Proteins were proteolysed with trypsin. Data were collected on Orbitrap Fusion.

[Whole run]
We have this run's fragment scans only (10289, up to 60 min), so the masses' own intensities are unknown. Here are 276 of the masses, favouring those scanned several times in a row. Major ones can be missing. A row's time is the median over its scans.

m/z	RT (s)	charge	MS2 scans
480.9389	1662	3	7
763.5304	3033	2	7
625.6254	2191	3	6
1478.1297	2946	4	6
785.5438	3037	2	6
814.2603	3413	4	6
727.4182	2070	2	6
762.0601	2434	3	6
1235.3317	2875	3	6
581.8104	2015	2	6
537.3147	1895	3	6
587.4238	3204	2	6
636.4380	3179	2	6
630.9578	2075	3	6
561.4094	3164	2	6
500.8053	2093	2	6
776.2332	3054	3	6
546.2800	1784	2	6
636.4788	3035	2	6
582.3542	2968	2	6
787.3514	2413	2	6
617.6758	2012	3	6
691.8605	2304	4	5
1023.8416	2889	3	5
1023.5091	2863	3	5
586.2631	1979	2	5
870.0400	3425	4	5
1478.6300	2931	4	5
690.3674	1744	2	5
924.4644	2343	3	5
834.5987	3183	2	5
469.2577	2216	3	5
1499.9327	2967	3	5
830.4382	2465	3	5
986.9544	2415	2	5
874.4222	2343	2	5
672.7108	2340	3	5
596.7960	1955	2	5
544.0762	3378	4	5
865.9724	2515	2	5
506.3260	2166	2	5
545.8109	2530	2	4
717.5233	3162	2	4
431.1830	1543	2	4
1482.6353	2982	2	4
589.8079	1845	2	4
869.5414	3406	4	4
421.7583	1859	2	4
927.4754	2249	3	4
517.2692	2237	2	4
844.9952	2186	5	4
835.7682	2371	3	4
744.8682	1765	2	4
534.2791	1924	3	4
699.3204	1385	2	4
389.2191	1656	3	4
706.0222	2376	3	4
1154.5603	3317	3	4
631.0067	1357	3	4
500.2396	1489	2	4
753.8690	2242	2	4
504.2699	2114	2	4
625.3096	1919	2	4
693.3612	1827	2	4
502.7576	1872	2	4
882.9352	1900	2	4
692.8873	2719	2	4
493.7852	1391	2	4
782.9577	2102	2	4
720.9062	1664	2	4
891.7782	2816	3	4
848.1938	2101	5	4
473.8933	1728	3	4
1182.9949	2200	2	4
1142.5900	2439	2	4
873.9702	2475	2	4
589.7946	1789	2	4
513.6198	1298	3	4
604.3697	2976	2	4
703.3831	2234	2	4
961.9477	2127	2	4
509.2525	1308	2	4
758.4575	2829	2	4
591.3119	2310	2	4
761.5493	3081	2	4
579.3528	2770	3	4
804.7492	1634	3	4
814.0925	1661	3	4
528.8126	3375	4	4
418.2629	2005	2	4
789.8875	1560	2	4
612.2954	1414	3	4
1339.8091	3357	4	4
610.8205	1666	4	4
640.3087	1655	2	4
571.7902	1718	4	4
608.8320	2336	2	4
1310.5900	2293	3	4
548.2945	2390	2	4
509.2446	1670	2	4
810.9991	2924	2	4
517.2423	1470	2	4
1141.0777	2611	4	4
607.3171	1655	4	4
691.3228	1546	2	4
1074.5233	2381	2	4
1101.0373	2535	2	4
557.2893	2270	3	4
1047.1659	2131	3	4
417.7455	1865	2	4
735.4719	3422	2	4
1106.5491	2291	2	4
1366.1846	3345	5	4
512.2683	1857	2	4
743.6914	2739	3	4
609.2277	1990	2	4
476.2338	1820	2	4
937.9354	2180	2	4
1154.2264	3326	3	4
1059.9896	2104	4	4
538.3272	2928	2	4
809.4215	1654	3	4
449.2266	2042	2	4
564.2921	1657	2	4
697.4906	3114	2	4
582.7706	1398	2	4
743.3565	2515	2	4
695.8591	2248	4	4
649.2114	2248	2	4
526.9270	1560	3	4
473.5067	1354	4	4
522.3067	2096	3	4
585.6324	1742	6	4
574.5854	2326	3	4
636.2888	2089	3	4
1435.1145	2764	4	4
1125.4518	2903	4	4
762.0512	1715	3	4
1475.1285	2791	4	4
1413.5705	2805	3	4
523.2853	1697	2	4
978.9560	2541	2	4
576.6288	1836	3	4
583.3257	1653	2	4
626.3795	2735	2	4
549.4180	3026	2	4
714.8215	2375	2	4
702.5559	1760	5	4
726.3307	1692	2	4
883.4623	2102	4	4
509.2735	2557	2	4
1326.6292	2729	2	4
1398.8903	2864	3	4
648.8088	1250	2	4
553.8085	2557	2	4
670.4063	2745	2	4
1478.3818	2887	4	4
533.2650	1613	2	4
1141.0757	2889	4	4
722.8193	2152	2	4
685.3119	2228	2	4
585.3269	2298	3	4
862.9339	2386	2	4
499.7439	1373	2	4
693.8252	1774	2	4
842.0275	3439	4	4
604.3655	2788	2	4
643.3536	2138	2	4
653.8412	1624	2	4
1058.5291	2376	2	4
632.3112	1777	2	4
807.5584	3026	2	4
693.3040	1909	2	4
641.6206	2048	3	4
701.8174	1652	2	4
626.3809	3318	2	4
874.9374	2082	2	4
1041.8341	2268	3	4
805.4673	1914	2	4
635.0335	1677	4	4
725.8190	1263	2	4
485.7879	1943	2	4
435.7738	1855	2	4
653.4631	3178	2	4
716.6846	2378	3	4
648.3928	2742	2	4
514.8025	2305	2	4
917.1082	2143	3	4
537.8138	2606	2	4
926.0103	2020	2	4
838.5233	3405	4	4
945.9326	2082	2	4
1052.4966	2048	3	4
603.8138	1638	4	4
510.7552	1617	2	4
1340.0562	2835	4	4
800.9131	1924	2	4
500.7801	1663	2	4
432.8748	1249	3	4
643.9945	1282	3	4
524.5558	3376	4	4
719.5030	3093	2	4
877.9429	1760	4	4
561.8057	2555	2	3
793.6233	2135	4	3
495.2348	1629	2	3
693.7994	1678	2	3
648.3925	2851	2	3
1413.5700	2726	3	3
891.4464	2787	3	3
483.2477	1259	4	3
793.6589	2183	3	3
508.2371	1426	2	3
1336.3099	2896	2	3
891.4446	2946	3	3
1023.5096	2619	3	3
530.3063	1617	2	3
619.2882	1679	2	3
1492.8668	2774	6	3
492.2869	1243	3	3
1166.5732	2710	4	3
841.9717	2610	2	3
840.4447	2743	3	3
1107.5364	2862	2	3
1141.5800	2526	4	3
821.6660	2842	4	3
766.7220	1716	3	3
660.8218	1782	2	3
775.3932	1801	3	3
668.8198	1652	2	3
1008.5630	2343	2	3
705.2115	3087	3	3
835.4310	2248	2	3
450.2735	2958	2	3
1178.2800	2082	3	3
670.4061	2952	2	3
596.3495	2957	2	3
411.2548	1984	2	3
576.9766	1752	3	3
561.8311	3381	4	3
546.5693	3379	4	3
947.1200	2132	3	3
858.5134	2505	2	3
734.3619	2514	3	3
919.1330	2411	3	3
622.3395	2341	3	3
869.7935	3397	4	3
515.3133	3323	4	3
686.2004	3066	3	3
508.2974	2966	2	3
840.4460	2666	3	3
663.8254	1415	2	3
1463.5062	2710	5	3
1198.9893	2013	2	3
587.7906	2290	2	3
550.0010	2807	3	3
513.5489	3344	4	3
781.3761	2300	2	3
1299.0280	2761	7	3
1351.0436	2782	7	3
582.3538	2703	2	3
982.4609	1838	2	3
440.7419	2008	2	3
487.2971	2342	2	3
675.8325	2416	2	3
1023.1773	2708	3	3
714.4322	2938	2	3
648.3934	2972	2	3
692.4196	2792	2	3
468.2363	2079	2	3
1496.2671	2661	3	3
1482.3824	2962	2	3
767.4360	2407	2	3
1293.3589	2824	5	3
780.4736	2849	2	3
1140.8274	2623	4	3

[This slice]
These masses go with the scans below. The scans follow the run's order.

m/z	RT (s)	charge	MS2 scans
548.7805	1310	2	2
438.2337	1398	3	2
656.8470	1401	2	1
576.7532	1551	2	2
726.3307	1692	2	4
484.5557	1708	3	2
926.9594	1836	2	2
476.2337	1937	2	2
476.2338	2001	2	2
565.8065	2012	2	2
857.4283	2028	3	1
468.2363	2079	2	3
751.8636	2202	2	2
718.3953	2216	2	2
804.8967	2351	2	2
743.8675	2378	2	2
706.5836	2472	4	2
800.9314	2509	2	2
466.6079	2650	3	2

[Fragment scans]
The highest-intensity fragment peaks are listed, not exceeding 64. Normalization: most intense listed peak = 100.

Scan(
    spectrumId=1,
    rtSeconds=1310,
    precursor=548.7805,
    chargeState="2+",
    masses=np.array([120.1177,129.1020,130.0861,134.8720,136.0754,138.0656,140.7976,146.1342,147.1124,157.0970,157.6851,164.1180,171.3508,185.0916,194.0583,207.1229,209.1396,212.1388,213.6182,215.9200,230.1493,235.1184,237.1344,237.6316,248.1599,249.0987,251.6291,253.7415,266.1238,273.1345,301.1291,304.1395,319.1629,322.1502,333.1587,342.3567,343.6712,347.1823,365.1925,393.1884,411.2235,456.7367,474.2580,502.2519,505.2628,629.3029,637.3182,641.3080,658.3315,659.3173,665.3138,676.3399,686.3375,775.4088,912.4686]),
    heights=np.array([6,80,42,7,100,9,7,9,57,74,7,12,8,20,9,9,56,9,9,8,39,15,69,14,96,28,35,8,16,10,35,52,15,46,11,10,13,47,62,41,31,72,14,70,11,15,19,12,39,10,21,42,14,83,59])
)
What each peak is:
y1-H2O: 129.1020
y1-NH3: 130.0861
immonium Y: 136.0754
y1: 147.1124
a2: 157.0970
b2: 185.0916
int PH-CO: 207.1229
int HV-CO: 209.1396
y2-H2O: 230.1493
int PH: 235.1184
int HV: 237.1344
y2: 248.1599
int QH: 266.1238
int HY-CO: 273.1345
int HY: 301.1291
b3-H2O: 304.1395
b3: 322.1502
b6++: 343.6712
int HVQ: 365.1925
y3: 411.2235
y7++: 456.7367
int HVQH: 502.2519
y8++: 505.2628
y5-H2O: 658.3315
y5-NH3: 659.3173
y5: 676.3399
b6: 686.3375
y6: 775.4088
y7: 912.4686
Proposed sequence: SPHVQHYTK
ID confidence: firm

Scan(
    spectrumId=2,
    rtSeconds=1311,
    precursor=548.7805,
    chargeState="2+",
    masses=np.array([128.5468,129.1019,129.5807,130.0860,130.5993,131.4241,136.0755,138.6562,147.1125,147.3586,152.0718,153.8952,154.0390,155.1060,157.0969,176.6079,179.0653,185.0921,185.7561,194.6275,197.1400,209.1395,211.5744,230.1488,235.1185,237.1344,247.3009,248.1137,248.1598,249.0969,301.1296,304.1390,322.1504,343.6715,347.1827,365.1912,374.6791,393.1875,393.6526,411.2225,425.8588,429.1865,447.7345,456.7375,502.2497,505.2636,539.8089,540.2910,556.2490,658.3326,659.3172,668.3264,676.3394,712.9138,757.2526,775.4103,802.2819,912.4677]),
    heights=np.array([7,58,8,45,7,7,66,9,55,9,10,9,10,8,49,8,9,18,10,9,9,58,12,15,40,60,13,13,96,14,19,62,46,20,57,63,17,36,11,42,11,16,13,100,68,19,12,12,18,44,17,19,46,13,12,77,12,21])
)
The same precursor as scan 1 and at about the same time. Recurring here: scan 1's y1, y2, y3, y5, y6, y7, y7++ and y8++.
What each peak is:
y1-H2O: 129.1019
y1-NH3: 130.0860
immonium Y: 136.0755
y1: 147.1125
a2: 157.0969
b2: 185.0921
int HV-CO: 209.1395
y2-H2O: 230.1488
int PH: 235.1185
int HV: 237.1344
y2: 248.1598
int HY: 301.1296
b3-H2O: 304.1390
b3: 322.1504
b6++: 343.6715
int HVQ: 365.1912
y3: 411.2225
int QHY: 429.1865
y7-H2O++: 447.7345
y7++: 456.7375
int HVQH: 502.2497
y8++: 505.2636
y5-H2O: 658.3326
y5-NH3: 659.3172
b6-H2O: 668.3264
y5: 676.3394
y6: 775.4103
y7: 912.4677
Proposed sequence: SPHVQHYTK
ID confidence: firm

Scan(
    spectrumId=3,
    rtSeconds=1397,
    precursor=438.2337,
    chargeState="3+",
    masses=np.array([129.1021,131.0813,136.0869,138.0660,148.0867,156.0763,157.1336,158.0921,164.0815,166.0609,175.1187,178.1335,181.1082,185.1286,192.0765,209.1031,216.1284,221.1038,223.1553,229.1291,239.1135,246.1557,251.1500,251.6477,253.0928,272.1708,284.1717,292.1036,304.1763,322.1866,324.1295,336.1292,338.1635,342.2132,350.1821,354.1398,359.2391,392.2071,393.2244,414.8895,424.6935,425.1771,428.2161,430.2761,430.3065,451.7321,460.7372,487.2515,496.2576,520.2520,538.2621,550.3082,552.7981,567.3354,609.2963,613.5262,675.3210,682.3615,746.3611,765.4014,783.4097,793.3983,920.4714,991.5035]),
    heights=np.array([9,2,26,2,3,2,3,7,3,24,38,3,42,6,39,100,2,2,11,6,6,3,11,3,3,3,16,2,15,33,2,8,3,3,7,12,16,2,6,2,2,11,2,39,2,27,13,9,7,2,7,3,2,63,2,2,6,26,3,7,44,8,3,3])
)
What each peak is:
int LA-CO: 157.1336
y1-NH3: 158.0921
y1: 175.1187
a2: 181.1082
int LA: 185.1286
b2: 209.1031
int HT-H2O: 221.1038
int HL-CO: 223.1553
y2-NH3: 229.1291
int HT: 239.1135
y2: 246.1557
int HL: 251.1500
int DH: 253.0928
y5++: 284.1717
b3-H2O: 304.1763
b3: 322.1866
int DHA: 324.1295
int HTD-H2O: 336.1292
y3-NH3: 342.2132
int HTD: 354.1398
y3: 359.2391
y7++: 392.2071
b4: 393.2244
int AHTD: 425.1771
y4: 430.2761
y8-H2O++: 451.7321
y8++: 460.7372
y9-H2O++: 487.2515
y9++: 496.2576
y5-NH3: 550.3082
y10++: 552.7981
y5: 567.3354
y6: 682.3615
b7: 746.3611
y7-H2O: 765.4014
y7: 783.4097
y8: 920.4714
y9: 991.5035
Proposed sequence: AHLAHTDHALAR
ID confidence: firm

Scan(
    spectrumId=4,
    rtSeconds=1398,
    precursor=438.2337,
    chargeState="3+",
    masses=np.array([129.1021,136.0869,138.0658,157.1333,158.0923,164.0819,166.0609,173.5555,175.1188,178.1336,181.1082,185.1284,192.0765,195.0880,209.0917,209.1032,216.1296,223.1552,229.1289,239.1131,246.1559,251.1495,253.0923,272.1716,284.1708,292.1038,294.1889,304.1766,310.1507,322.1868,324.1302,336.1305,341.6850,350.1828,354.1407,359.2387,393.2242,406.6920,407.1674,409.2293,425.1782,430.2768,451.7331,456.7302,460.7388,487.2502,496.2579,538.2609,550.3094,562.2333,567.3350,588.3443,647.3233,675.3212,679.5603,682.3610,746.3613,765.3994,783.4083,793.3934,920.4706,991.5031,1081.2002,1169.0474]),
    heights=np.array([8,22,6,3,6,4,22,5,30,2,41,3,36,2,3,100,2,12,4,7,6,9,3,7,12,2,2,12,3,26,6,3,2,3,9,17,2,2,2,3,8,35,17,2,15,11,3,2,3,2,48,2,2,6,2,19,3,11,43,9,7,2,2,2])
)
The same precursor as scan 3 and at about the same time. Shared peaks include that scan's y5, y5++, y6, y7, y8, y8++, y9 and y9++.
What each peak is:
int LA-CO: 157.1333
y1-NH3: 158.0923
y1: 175.1188
a2: 181.1082
int LA: 185.1284
b2: 209.1032
int HL-CO: 223.1552
y2-NH3: 229.1289
int HT: 239.1131
y2: 246.1559
int HL: 251.1495
int DH: 253.0923
y5++: 284.1708
a3: 294.1889
b3-H2O: 304.1766
int AHT: 310.1507
b3: 322.1868
int DHA: 324.1302
int HTD-H2O: 336.1305
y6++: 341.6850
int HTD: 354.1407
y3: 359.2387
b4: 393.2242
int AHTD: 425.1782
y4: 430.2768
y8-H2O++: 451.7331
y8++: 460.7388
y9-H2O++: 487.2502
y9++: 496.2579
y5-NH3: 550.3094
y5: 567.3350
y6: 682.3610
b7: 746.3613
y7-H2O: 765.3994
y7: 783.4083
y8: 920.4706
y9: 991.5031
Proposed sequence: AHLAHTDHALAR
ID confidence: firm

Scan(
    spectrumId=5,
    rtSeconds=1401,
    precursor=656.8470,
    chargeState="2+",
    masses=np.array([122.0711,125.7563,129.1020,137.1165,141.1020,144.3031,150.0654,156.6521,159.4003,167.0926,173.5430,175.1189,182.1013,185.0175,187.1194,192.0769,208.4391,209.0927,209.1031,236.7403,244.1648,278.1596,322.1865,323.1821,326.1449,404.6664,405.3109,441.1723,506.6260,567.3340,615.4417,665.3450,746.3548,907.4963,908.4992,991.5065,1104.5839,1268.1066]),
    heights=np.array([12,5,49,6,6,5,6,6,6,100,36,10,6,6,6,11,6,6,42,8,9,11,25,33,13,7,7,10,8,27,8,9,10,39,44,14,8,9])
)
The same neutral mass as scan 3, at another charge and at about the same time. Shared peaks include that scan's b2, b3, b7, y1, y5 and y9.
What each peak is:
y1: 175.1189
b2: 209.1031
b3: 322.1865
y5: 567.3340
b7: 746.3548
y9: 991.5065
y10: 1104.5839
Proposed sequence: AHLAHTDHALAR
ID confidence: good

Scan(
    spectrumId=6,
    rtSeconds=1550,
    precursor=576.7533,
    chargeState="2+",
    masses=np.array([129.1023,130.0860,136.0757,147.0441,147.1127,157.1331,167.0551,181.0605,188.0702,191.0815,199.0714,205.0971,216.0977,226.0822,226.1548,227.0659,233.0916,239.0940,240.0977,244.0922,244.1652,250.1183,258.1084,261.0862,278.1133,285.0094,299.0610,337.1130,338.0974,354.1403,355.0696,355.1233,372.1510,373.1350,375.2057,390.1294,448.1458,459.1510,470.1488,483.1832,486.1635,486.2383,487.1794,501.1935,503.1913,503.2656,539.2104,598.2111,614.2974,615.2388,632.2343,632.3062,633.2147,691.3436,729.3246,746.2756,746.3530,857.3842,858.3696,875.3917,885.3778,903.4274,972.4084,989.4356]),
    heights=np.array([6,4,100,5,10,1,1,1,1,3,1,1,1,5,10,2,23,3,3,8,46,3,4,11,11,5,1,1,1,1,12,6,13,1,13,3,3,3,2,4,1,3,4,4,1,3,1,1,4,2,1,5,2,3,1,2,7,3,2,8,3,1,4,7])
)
What each peak is:
y1-H2O: 129.1023
y1-NH3: 130.0860
immonium Y: 136.0757
y1: 147.1127
int NE-CO: 216.0977
int NE-H2O: 226.0822
y2-H2O: 226.1548
int EQ-H2O: 240.0977
int NE: 244.0922
y2: 244.1652
a2: 250.1183
int EQ: 258.1084
b2-NH3: 261.0862
b2: 278.1133
int NEQ-H2O: 354.1403
int ENE-H2O: 355.1233
int NEQ: 372.1510
int ENE: 373.1350
y3: 375.2057
b3-NH3: 390.1294
y4-NH3: 486.2383
int NENE: 487.1794
int ENEQ: 501.1935
b4-H2O: 503.1913
y4: 503.2656
y5-H2O: 614.2974
b5-H2O: 632.2343
y5: 632.3062
b5-NH3: 633.2147
y6-NH3: 729.3246
y6: 746.3530
y7-H2O: 857.3842
y7-NH3: 858.3696
y7: 875.3917
y8-NH3: 972.4084
y8: 989.4356
Proposed sequence: YNENEQMPK
ID confidence: firm

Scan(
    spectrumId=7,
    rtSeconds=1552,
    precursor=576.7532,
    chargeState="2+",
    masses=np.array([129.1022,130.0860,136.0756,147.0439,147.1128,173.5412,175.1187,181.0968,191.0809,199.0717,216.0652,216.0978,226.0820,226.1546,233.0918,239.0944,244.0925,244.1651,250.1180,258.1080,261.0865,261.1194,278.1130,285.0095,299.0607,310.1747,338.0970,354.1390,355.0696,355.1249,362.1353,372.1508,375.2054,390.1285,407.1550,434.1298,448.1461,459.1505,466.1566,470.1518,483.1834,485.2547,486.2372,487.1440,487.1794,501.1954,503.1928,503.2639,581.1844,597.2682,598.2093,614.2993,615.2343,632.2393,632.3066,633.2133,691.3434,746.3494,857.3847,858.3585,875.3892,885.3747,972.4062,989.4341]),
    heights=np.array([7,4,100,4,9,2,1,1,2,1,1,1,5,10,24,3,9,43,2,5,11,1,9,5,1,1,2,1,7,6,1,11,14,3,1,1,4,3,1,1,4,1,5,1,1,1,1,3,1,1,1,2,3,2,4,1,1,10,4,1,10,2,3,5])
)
The same precursor as scan 6 and at about the same time. The peaks in common include that scan's y1, y2, y3, y4, y5, y6, y7 and y8.
What each peak is:
y1-H2O: 129.1022
y1-NH3: 130.0860
immonium Y: 136.0756
y1: 147.1128
int NE-CO: 216.0978
int NE-H2O: 226.0820
y2-H2O: 226.1546
int NE: 244.0925
y2: 244.1651
a2: 250.1180
int EQ: 258.1080
b2-NH3: 261.0865
b2: 278.1130
int NEQ-H2O: 354.1390
int NEQ: 372.1508
y3: 375.2054
b3-NH3: 390.1285
b3: 407.1550
y4-H2O: 485.2547
y4-NH3: 486.2372
int NENE: 487.1794
int ENEQ: 501.1954
b4-H2O: 503.1928
y4: 503.2639
y5-H2O: 614.2993
y5: 632.3066
b5-NH3: 633.2133
y6: 746.3494
y7-H2O: 857.3847
y7-NH3: 858.3585
y7: 875.3892
y8-NH3: 972.4062
y8: 989.4341
Proposed sequence: YNENEQMPK
ID confidence: firm

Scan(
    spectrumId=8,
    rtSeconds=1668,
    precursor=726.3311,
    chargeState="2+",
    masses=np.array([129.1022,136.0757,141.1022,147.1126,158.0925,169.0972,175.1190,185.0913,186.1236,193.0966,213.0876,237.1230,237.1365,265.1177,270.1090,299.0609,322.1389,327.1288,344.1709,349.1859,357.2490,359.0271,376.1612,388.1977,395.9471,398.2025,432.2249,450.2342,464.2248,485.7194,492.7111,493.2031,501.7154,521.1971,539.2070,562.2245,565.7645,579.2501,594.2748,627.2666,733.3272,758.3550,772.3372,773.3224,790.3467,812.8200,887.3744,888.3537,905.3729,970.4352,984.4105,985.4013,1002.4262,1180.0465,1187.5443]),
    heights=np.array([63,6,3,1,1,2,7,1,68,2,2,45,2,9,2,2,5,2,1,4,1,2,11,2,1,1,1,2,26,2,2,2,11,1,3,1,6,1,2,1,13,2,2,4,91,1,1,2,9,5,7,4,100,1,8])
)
What each peak is:
immonium Y: 136.0757
y1-NH3: 158.0925
y1: 175.1190
int PD-CO: 185.0913
int GK: 186.1236
int PD: 213.0876
a2: 237.1230
b2: 265.1177
int PDG: 270.1090
b3: 322.1389
int DGPG: 327.1288
int YGK: 349.1859
y2-NH3: 376.1612
int GKPD: 398.2025
b4-H2O: 432.2249
b4: 450.2342
y3: 464.2248
b10-H2O++: 485.7194
y9-H2O++: 492.7111
y9-NH3++: 493.2031
y9++: 501.7154
int PDGPGD: 539.2070
y4-NH3: 562.2245
y10++: 565.7645
y4: 579.2501
y11++: 594.2748
y6: 733.3272
y7-H2O: 772.3372
y7-NH3: 773.3224
y7: 790.3467
y8-NH3: 888.3537
y8: 905.3729
y9-H2O: 984.4105
y9-NH3: 985.4013
y9: 1002.4262
y11: 1187.5443
Proposed sequence: TYGKPDGPGDAW[+31.9898]R
ID confidence: good

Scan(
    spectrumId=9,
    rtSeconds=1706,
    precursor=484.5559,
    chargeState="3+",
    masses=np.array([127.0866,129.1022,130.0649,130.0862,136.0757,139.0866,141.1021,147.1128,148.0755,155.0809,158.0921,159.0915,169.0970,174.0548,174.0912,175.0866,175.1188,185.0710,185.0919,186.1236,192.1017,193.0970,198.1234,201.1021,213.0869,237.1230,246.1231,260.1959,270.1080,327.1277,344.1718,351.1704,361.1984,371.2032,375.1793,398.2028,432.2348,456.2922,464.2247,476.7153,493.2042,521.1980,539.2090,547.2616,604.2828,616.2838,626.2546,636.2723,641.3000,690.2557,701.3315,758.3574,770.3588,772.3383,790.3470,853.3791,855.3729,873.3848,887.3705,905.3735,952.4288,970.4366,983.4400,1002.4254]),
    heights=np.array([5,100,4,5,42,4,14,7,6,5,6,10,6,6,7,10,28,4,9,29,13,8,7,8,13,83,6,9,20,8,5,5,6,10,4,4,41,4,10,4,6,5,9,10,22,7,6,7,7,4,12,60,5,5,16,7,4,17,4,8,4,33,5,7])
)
Same neutral mass and time as scan 8, whose y3, y7, y8 and y9 recur. So this is probably the same peptide, although on its own this scan gives no match.
What each peak is: -
Proposed sequence: none found

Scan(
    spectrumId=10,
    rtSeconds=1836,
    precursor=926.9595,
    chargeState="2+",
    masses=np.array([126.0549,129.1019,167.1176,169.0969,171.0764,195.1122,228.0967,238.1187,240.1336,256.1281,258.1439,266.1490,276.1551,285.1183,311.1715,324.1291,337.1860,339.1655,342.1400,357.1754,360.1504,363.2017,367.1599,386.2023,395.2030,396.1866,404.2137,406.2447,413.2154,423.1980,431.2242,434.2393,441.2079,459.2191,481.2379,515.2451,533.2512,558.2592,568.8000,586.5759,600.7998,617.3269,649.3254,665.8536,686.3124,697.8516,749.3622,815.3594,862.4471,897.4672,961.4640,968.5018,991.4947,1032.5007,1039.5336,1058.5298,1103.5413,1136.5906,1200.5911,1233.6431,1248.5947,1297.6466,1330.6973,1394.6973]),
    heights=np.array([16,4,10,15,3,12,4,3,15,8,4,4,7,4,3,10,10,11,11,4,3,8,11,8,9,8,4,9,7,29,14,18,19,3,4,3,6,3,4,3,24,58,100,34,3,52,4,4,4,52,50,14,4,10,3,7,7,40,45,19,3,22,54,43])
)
What each peak is:
y1-H2O: 129.1019
int PP-CO: 167.1176
int PA: 169.0969
int PP: 195.1122
int PAA: 240.1336
y2-H2O: 258.1439
int PPA: 266.1490
y2: 276.1551
b4-H2O: 285.1183
int AAPA: 311.1715
int PPAA: 337.1860
b5-H2O: 342.1400
b5: 360.1504
int PPPA: 363.2017
y3-H2O: 386.2023
y3: 404.2137
a6: 431.2242
int PPPAA: 434.2393
b6-H2O: 441.2079
b6: 459.2191
y4-H2O: 515.2451
y4: 533.2512
int PAM[+15.9949]IE: 558.2592
y11-CH4SO++: 568.8000
y11++: 600.7998
y12-CH4SO++: 617.3269
y12++: 649.3254
y13-CH4SO++: 665.8536
int PAM[+15.9949]IEQ: 686.3124
y13++: 697.8516
y8-CH4SO: 897.4672
y8: 961.4640
y9-CH4SO: 968.5018
y9: 1032.5007
y10-CH4SO: 1039.5336
y10: 1103.5413
y11-CH4SO: 1136.5906
y11: 1200.5911
y12-CH4SO: 1233.6431
y12: 1297.6466
y13-CH4SO: 1330.6973
y13: 1394.6973
Proposed sequence: GGSTGVPPPAAPAM[+15.9949]IEQEK
ID confidence: firm

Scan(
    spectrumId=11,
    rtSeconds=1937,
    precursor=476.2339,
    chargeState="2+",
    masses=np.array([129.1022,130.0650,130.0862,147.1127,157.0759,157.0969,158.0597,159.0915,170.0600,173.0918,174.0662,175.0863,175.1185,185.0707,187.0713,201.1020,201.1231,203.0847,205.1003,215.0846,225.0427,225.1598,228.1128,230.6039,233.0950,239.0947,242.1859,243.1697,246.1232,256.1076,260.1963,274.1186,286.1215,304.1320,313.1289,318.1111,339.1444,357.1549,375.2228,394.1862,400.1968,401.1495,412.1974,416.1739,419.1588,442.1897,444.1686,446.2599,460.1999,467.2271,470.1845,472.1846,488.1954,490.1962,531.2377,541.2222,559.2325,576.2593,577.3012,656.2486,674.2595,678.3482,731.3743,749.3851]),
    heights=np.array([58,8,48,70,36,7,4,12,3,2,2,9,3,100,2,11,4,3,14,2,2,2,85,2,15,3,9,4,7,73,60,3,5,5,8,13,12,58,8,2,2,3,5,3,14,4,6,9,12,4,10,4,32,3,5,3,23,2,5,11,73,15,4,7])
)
What each peak is:
y1-H2O: 129.1022
y1-NH3: 130.0862
y1: 147.1127
immonium W: 159.0915
int AT: 173.0918
a1: 175.0863
int AD: 187.0713
int MA: 203.0847
int TM-CO: 205.1003
int TM-H2O: 215.0846
int TM: 233.0950
y2-H2O: 242.1859
y2-NH3: 243.1697
a2: 246.1232
b2-H2O: 256.1076
y2: 260.1963
b2: 274.1186
int ATM-H2O: 286.1215
int ATM: 304.1320
int MAD: 318.1111
b3-H2O: 357.1549
y3: 375.2228
int TMAD: 419.1588
y4: 446.2599
parent-H2O++: 467.2271
b4-H2O: 488.1954
b5-H2O: 559.2325
y5: 577.3012
b6-H2O: 674.2595
y6: 678.3482
y7-H2O: 731.3743
y7: 749.3851
Proposed sequence: W[+15.9949]ATMADLK
ID confidence: good

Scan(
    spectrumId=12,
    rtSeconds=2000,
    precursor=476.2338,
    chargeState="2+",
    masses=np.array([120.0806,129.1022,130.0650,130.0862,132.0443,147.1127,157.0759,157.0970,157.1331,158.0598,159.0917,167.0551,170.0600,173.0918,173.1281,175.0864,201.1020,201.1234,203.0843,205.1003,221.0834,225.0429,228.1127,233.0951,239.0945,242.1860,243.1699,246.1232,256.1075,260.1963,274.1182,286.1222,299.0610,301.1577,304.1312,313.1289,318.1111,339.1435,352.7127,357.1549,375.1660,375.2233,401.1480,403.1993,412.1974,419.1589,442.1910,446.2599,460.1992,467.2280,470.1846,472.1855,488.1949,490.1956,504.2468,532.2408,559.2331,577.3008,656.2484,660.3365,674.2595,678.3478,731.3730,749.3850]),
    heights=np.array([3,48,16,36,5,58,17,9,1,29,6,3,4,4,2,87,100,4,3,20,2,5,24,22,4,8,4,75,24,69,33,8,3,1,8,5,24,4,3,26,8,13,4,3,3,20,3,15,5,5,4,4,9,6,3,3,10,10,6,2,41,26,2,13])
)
The same precursor as scan 11. Shared peaks include that scan's b2, y1, y2, y3, y4, y5, y6 and y7.
What each peak is:
y1-H2O: 129.1022
y1-NH3: 130.0862
y1: 147.1127
immonium W: 159.0917
int AT: 173.0918
a1: 175.0864
int MA: 203.0843
int TM-CO: 205.1003
int TM: 233.0951
y2-H2O: 242.1860
y2-NH3: 243.1699
a2: 246.1232
b2-H2O: 256.1075
y2: 260.1963
b2: 274.1182
int ATM-H2O: 286.1222
int ATM: 304.1312
int MAD: 318.1111
b3-H2O: 357.1549
b3: 375.1660
y3: 375.2233
int TMAD: 419.1589
y4: 446.2599
parent-H2O++: 467.2280
b4-H2O: 488.1949
b5-H2O: 559.2331
y5: 577.3008
y6-H2O: 660.3365
b6-H2O: 674.2595
y6: 678.3478
y7-H2O: 731.3730
y7: 749.3850
Proposed sequence: W[+15.9949]ATMADLK
ID confidence: good

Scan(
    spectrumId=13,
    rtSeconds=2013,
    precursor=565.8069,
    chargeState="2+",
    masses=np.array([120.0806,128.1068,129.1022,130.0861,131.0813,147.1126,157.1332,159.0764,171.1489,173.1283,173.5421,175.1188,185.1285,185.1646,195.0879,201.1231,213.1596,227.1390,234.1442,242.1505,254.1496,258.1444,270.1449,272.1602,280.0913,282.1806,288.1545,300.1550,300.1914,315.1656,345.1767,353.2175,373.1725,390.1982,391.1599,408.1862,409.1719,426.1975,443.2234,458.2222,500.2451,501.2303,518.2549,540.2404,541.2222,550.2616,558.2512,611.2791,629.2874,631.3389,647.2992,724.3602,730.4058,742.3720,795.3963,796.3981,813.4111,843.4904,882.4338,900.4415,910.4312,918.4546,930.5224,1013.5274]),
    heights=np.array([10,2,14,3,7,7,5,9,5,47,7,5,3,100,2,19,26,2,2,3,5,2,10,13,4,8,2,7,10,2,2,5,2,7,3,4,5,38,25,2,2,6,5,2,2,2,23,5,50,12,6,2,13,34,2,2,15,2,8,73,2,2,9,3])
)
What each peak is: -
Proposed sequence: unknown

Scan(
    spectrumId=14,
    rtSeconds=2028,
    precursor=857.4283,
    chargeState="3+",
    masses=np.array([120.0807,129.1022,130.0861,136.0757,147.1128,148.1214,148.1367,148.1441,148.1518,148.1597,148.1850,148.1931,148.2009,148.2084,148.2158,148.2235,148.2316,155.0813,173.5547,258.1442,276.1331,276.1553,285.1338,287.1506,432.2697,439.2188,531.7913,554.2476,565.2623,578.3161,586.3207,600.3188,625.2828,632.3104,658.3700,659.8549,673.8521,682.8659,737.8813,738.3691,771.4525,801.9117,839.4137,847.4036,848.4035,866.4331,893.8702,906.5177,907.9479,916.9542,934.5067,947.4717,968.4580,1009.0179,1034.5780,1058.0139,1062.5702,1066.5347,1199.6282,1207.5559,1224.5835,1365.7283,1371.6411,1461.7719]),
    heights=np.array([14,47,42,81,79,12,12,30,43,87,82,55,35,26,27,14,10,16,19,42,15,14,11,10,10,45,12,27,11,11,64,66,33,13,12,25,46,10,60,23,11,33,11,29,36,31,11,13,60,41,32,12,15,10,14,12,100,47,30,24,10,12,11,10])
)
What each peak is:
immonium F: 120.0807
y1-H2O: 129.1022
y1-NH3: 130.0861
immonium Y: 136.0757
y1: 147.1128
y2-H2O: 258.1442
int FQ: 276.1331
y2: 276.1553
int HF: 285.1338
b3: 432.2697
y3: 439.2188
b8++: 531.7913
y4: 554.2476
b9++: 600.3188
y5: 625.2828
b5: 658.3700
b10++: 673.8521
b11++: 737.8813
y6: 738.3691
b6: 771.4525
b12++: 801.9117
y7: 839.4137
b13++: 866.4331
a7: 906.5177
b14-H2O++: 907.9479
b14++: 916.9542
b7: 934.5067
y8: 968.4580
b16++: 1009.0179
a8: 1034.5780
b17-NH3++: 1058.0139
b8: 1062.5702
b17++: 1066.5347
b9: 1199.6282
y10-NH3: 1207.5559
y10: 1224.5835
y11: 1371.6411
Proposed sequence: KFRPELYQHFQQETIADYEK
ID confidence: firm

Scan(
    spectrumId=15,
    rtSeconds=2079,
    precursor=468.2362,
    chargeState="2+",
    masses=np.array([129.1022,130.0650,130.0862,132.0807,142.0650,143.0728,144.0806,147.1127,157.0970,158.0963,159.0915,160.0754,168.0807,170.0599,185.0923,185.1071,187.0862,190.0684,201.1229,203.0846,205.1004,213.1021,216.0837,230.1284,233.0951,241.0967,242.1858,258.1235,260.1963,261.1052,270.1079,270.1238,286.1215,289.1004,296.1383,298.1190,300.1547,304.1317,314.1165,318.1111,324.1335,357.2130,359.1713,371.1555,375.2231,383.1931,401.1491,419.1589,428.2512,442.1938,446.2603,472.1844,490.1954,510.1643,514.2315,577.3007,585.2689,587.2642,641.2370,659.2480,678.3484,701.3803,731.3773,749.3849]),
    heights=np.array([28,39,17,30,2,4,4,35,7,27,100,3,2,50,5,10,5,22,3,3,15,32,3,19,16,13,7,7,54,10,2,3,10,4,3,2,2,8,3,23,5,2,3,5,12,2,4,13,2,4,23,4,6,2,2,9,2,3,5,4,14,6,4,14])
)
Compared with scan 12, the neutral mass is about 16.00 Da lighter. The peaks in common include that scan's y1, y2, y3, y4, y5, y6 and y7. Shifted by that mass: scan 12's b2 to 258.1235, b3 to 359.1713.
What each peak is:
y1-H2O: 129.1022
y1-NH3: 130.0862
y1: 147.1127
immonium W: 159.0915
int MA: 203.0846
int TM-CO: 205.1004
a2: 230.1284
int TM: 233.0951
y2-H2O: 242.1858
b2: 258.1235
y2: 260.1963
int ATM-H2O: 286.1215
int ADL: 300.1547
int ATM: 304.1317
int MAD: 318.1111
y3-H2O: 357.2130
b3: 359.1713
y3: 375.2231
int TMAD: 419.1589
y4-H2O: 428.2512
y4: 446.2603
y5: 577.3007
y6: 678.3484
y7-H2O: 731.3773
y7: 749.3849
Proposed sequence: WATMADLK
ID confidence: firm

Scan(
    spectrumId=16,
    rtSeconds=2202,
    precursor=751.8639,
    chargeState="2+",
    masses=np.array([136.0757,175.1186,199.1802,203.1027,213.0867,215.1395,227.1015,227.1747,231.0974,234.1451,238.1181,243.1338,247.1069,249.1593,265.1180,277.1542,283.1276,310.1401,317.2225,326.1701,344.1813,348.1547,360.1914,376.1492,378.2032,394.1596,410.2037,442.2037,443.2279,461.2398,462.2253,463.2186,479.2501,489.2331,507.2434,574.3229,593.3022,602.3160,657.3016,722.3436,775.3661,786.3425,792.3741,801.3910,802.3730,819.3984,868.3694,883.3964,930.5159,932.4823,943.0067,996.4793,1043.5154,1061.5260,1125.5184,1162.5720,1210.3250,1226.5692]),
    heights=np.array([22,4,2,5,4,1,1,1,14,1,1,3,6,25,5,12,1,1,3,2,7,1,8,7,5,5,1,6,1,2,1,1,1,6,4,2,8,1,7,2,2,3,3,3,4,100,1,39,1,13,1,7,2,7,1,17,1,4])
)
What each peak is:
immonium Y: 136.0757
y1: 175.1186
a2: 249.1593
b2: 277.1542
int TEL-H2O: 326.1701
int TEL: 344.1813
b3-H2O: 360.1914
int YTE-H2O: 376.1492
b3: 378.2032
int YTE: 394.1596
y7-CH4SO++: 410.2037
y7++: 442.2037
a4: 479.2501
b4-H2O: 489.2331
b4: 507.2434
y5-CH4SO: 593.3022
b5-H2O: 602.3160
y5: 657.3016
y6-CH4SO: 722.3436
y6: 786.3425
y7-CH4SO: 819.3984
y7: 883.3964
y8-CH4SO: 932.4823
y8: 996.4793
y9-CH4SO: 1061.5260
y9: 1125.5184
y10-CH4SO: 1162.5720
y10: 1226.5692
Proposed sequence: LYTELPETSFM[+15.9949]R
ID confidence: firm

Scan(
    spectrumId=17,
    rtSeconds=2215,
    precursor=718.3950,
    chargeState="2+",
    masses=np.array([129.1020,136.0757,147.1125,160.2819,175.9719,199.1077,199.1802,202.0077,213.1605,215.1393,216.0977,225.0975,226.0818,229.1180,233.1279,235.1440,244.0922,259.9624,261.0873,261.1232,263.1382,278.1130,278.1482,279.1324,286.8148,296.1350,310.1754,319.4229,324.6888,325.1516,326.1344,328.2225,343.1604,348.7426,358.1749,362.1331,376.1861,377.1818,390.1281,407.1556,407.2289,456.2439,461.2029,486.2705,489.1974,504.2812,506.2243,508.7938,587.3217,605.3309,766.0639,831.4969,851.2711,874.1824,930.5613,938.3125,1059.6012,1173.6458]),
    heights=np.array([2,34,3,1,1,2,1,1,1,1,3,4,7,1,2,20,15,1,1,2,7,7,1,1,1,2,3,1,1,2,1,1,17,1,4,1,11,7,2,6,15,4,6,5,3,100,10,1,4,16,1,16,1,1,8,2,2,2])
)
What each peak is:
y1-H2O: 129.1020
immonium Y: 136.0757
y1: 147.1125
int TP: 199.1077
int VI: 213.1605
int IT: 215.1393
int NE-CO: 216.0977
int NE-H2O: 226.0818
int EV: 229.1180
int PY-CO: 233.1279
a2: 235.1440
int NE: 244.0922
int PY: 261.1232
b2: 263.1382
int YN: 278.1130
y2: 310.1754
int NEV-H2O: 325.1516
int IIT: 328.2225
int NEV: 343.1604
int PPY: 358.1749
b3: 377.1818
int YNE: 407.1556
y3: 407.2289
int NEVI: 456.2439
y4-H2O: 486.2705
b4-NH3: 489.1974
y4: 504.2812
b4: 506.2243
y10++: 587.3217
y5: 605.3309
y7: 831.4969
y8: 930.5613
y9: 1059.6012
y10: 1173.6458
Proposed sequence: VYNEVIITPPYK
ID confidence: firm

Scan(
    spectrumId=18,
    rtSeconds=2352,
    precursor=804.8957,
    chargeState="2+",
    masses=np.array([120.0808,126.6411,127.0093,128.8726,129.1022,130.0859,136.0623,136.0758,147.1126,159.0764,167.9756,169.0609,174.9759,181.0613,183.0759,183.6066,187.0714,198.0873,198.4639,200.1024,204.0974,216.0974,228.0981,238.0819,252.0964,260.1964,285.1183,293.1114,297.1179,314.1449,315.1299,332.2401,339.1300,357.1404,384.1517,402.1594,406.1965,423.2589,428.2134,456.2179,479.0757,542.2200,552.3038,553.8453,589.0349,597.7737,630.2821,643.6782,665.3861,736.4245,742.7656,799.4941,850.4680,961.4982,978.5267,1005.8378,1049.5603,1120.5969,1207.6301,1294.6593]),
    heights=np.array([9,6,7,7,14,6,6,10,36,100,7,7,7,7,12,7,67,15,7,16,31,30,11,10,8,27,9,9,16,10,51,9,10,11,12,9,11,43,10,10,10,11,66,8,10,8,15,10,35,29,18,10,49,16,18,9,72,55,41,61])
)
What each peak is:
y1-H2O: 129.1022
y1-NH3: 130.0859
immonium Y: 136.0758
y1: 147.1126
a2: 159.0764
b2-H2O: 169.0609
b2: 187.0714
int QS-H2O: 198.0873
int AQ: 200.1024
int QS: 216.0974
y2: 260.1964
int EY: 293.1114
b3-H2O: 297.1179
int AQN: 314.1449
b3: 315.1299
b4-H2O: 384.1517
b4: 402.1594
int LEY: 406.1965
y3: 423.2589
int NALE: 428.2134
b6-H2O: 542.2200
y4: 552.3038
y5: 665.3861
y6: 736.4245
y7: 850.4680
y8-NH3: 961.4982
y8: 978.5267
y9: 1049.5603
y10: 1120.5969
y11: 1207.6301
y12: 1294.6593
Proposed sequence: DAQSSAAQNALEYLK
ID confidence: firm

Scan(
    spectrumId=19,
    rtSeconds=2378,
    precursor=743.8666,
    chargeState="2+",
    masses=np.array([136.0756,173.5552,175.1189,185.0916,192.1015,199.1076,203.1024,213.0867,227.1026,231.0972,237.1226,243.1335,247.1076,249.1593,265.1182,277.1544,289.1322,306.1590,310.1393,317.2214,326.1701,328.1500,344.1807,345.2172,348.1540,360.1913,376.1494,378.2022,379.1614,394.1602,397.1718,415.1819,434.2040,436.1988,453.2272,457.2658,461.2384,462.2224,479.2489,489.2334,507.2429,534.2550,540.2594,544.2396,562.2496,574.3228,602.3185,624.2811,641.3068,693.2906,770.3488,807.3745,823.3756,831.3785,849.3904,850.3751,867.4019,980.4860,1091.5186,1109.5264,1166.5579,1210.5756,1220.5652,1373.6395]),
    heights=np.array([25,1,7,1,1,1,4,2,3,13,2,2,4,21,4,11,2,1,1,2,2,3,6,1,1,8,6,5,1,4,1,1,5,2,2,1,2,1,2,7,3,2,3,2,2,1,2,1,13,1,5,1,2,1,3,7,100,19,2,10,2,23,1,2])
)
Relative to scan 16, the neutral mass is about 15.99 Da lighter. Shared peaks include that scan's b2, b3, b4 and y1. Moved by the same mass, divided by the ion's charge: that scan's y5 to 641.3068, y6 to 770.3488, y7 to 867.4019, y7++ to 434.2040, y8 to 980.4860.
What each peak is:
immonium Y: 136.0756
y1: 175.1189
int PE-CO: 199.1076
int TE-CO: 203.1024
int TE-H2O: 213.0867
int PE: 227.1026
int TE: 231.0972
int YT-CO: 237.1226
int EL: 243.1335
int YT-H2O: 247.1076
a2: 249.1593
int YT: 265.1182
b2: 277.1544
y2-NH3: 289.1322
y2: 306.1590
int PET-H2O: 310.1393
int TEL-H2O: 326.1701
int PET: 328.1500
int TEL: 344.1807
b3-H2O: 360.1913
int YTE-H2O: 376.1494
b3: 378.2022
int YTE: 394.1602
int PETS: 415.1819
y7++: 434.2040
y3-NH3: 436.1988
y3: 453.2272
a4: 479.2489
b4-H2O: 489.2334
b4: 507.2429
y4: 540.2594
int PETSF: 562.2496
b5-H2O: 602.3185
y5-NH3: 624.2811
y5: 641.3068
int PETSFM: 693.2906
y6: 770.3488
y7-H2O: 849.3904
y7-NH3: 850.3751
y7: 867.4019
y8: 980.4860
y9-H2O: 1091.5186
y9: 1109.5264
y10: 1210.5756
y11: 1373.6395
Proposed sequence: LYTELPETSFMR
ID confidence: firm

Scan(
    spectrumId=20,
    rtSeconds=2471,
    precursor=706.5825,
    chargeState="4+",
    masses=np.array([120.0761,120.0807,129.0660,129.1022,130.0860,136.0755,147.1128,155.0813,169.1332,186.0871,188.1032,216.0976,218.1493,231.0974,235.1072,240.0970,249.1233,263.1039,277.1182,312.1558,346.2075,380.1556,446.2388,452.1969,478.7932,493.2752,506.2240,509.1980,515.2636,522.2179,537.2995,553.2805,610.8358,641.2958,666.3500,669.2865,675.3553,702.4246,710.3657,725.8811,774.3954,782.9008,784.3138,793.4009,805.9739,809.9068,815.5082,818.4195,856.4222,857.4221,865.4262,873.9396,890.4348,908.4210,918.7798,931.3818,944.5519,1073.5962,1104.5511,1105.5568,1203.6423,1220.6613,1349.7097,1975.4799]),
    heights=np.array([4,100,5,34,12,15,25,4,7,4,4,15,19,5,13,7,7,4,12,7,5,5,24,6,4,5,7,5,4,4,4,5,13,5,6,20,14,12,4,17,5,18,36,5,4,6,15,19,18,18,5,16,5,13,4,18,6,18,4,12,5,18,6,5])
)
What each peak is:
immonium F: 120.0807
y1-H2O: 129.1022
y1-NH3: 130.0860
immonium Y: 136.0755
y1: 147.1128
int AN: 186.0871
int NT-CO: 188.1032
int NT: 216.0976
y2: 218.1493
int TE: 231.0974
a2: 235.1072
int FE-CO: 249.1233
b2: 263.1039
int FE: 277.1182
b4: 506.2240
int DKDY: 522.2179
y9++: 537.2995
y10++: 610.8358
a5: 641.2958
y11-H2O++: 666.3500
b5: 669.2865
y11++: 675.3553
y6: 702.4246
y12++: 725.8811
y13++: 782.9008
b6: 784.3138
y14-NH3++: 809.9068
y7: 815.5082
y14++: 818.4195
y15-NH3++: 873.9396
b7: 931.3818
y8: 944.5519
y9: 1073.5962
y10-NH3: 1203.6423
y10: 1220.6613
y11: 1349.7097
Proposed sequence: FDKDYDFEQANTEFEELRSQLAK
ID confidence: firm

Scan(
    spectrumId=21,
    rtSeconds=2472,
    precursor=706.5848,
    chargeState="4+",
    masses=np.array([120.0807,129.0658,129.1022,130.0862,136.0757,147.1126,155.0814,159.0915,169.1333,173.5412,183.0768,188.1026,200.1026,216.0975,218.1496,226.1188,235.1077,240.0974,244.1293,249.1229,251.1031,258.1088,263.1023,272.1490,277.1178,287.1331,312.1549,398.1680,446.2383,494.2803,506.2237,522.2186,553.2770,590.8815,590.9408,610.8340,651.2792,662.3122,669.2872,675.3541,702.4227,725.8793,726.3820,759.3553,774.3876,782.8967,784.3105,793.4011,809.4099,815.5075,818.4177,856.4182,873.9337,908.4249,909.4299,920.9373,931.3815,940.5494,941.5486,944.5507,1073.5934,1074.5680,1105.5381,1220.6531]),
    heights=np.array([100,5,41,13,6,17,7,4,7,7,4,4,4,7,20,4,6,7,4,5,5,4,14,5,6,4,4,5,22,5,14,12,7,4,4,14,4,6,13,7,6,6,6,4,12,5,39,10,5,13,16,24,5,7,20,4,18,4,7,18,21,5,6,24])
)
Same precursor as scan 20 and at about the same time. The peaks in common include that scan's y8, y9, y10, y10++, y11++, y12++, y13++ and y14++.
What each peak is:
immonium F: 120.0807
y1-H2O: 129.1022
y1-NH3: 130.0862
immonium Y: 136.0757
y1: 147.1126
int NT-CO: 188.1026
int QA: 200.1026
int NT: 216.0975
y2: 218.1496
a2: 235.1077
int EQ-H2O: 240.0974
int DK: 244.1293
int FE-CO: 249.1229
int EQ: 258.1088
b2: 263.1023
int FE: 277.1178
int ANT: 287.1331
b4: 506.2237
int DKDY: 522.2186
y10++: 610.8340
b5-H2O: 651.2792
b5: 669.2872
y11++: 675.3541
y6: 702.4227
y12++: 725.8793
y12++ M+1: 726.3820
y13-NH3++: 774.3876
y13++: 782.8967
b6: 784.3105
y14-H2O++: 809.4099
y7: 815.5075
y14++: 818.4177
y15-NH3++: 873.9337
b7: 931.3815
y8: 944.5507
y9: 1073.5934
y10: 1220.6531
Proposed sequence: FDKDYDFEQANTEFEELRSQLAK
ID confidence: firm

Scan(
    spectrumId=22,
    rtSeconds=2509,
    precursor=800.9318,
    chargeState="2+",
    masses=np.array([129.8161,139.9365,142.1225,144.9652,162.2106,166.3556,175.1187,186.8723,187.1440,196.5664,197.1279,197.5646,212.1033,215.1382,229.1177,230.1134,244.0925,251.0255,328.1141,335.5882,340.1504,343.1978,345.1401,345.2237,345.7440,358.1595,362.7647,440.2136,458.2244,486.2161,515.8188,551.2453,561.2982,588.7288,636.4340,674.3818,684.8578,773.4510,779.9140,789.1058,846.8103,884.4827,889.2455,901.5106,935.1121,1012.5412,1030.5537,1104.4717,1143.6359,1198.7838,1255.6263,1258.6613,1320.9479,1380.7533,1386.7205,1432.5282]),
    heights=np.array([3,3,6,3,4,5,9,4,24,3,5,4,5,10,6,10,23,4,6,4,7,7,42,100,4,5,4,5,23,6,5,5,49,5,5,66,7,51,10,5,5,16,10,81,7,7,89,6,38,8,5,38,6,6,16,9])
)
What each peak is:
y1: 175.1187
a2: 187.1440
b2-H2O: 197.1279
int TQ-H2O: 212.1033
b2: 215.1382
int DL: 229.1177
int TQ: 230.1134
int QD: 244.0925
int DLE-H2O: 340.1504
b3: 343.1978
int TQD: 345.1401
y3: 345.2237
int DLE: 358.1595
b4-H2O: 440.2136
b4: 458.2244
int QDLE: 486.2161
y5: 561.2982
y6: 674.3818
y12-H2O++: 684.8578
y7: 773.4510
y8-NH3: 884.4827
y8: 901.5106
y9-H2O: 1012.5412
y9: 1030.5537
y10: 1143.6359
y11: 1258.6613
y12: 1386.7205
Proposed sequence: ITQDLEQVITDGLR
ID confidence: firm

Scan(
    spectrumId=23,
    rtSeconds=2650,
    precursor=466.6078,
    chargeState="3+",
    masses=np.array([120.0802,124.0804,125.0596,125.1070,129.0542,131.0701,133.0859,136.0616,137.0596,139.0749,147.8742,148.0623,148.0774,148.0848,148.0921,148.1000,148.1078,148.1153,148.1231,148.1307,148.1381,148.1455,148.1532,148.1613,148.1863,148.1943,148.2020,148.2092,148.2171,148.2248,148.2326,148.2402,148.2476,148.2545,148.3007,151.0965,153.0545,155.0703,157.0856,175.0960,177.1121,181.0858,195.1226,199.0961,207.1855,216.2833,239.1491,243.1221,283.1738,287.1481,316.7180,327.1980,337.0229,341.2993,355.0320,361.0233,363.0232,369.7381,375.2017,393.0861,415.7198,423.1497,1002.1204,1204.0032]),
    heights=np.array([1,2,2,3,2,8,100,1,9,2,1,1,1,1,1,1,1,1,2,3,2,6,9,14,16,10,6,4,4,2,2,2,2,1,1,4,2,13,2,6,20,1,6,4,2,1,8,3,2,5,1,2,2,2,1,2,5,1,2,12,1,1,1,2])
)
What each peak is: -
Proposed sequence: unassigned

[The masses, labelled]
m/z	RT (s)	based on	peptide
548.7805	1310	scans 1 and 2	SPHVQHYTK
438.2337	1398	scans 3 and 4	AHLAHTDHALAR
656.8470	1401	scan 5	AHLAHTDHALAR
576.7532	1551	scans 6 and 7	YNENEQMPK
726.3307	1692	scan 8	TYGKPDGPGDAW[+31.9898]R
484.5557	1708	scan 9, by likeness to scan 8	TYGKPDGPGDAW[+31.9898]R
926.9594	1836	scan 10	GGSTGVPPPAAPAM[+15.9949]IEQEK
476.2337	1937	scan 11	W[+15.9949]ATMADLK
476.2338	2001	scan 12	W[+15.9949]ATMADLK
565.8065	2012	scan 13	unassigned
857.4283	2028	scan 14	KFRPELYQHFQQETIADYEK
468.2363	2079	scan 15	WATMADLK
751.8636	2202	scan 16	LYTELPETSFM[+15.9949]R
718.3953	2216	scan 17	VYNEVIITPPYK
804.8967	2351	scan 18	DAQSSAAQNALEYLK
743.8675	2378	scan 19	LYTELPETSFMR
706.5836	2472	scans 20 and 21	FDKDYDFEQANTEFEELRSQLAK
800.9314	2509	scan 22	ITQDLEQVITDGLR
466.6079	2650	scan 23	unassigned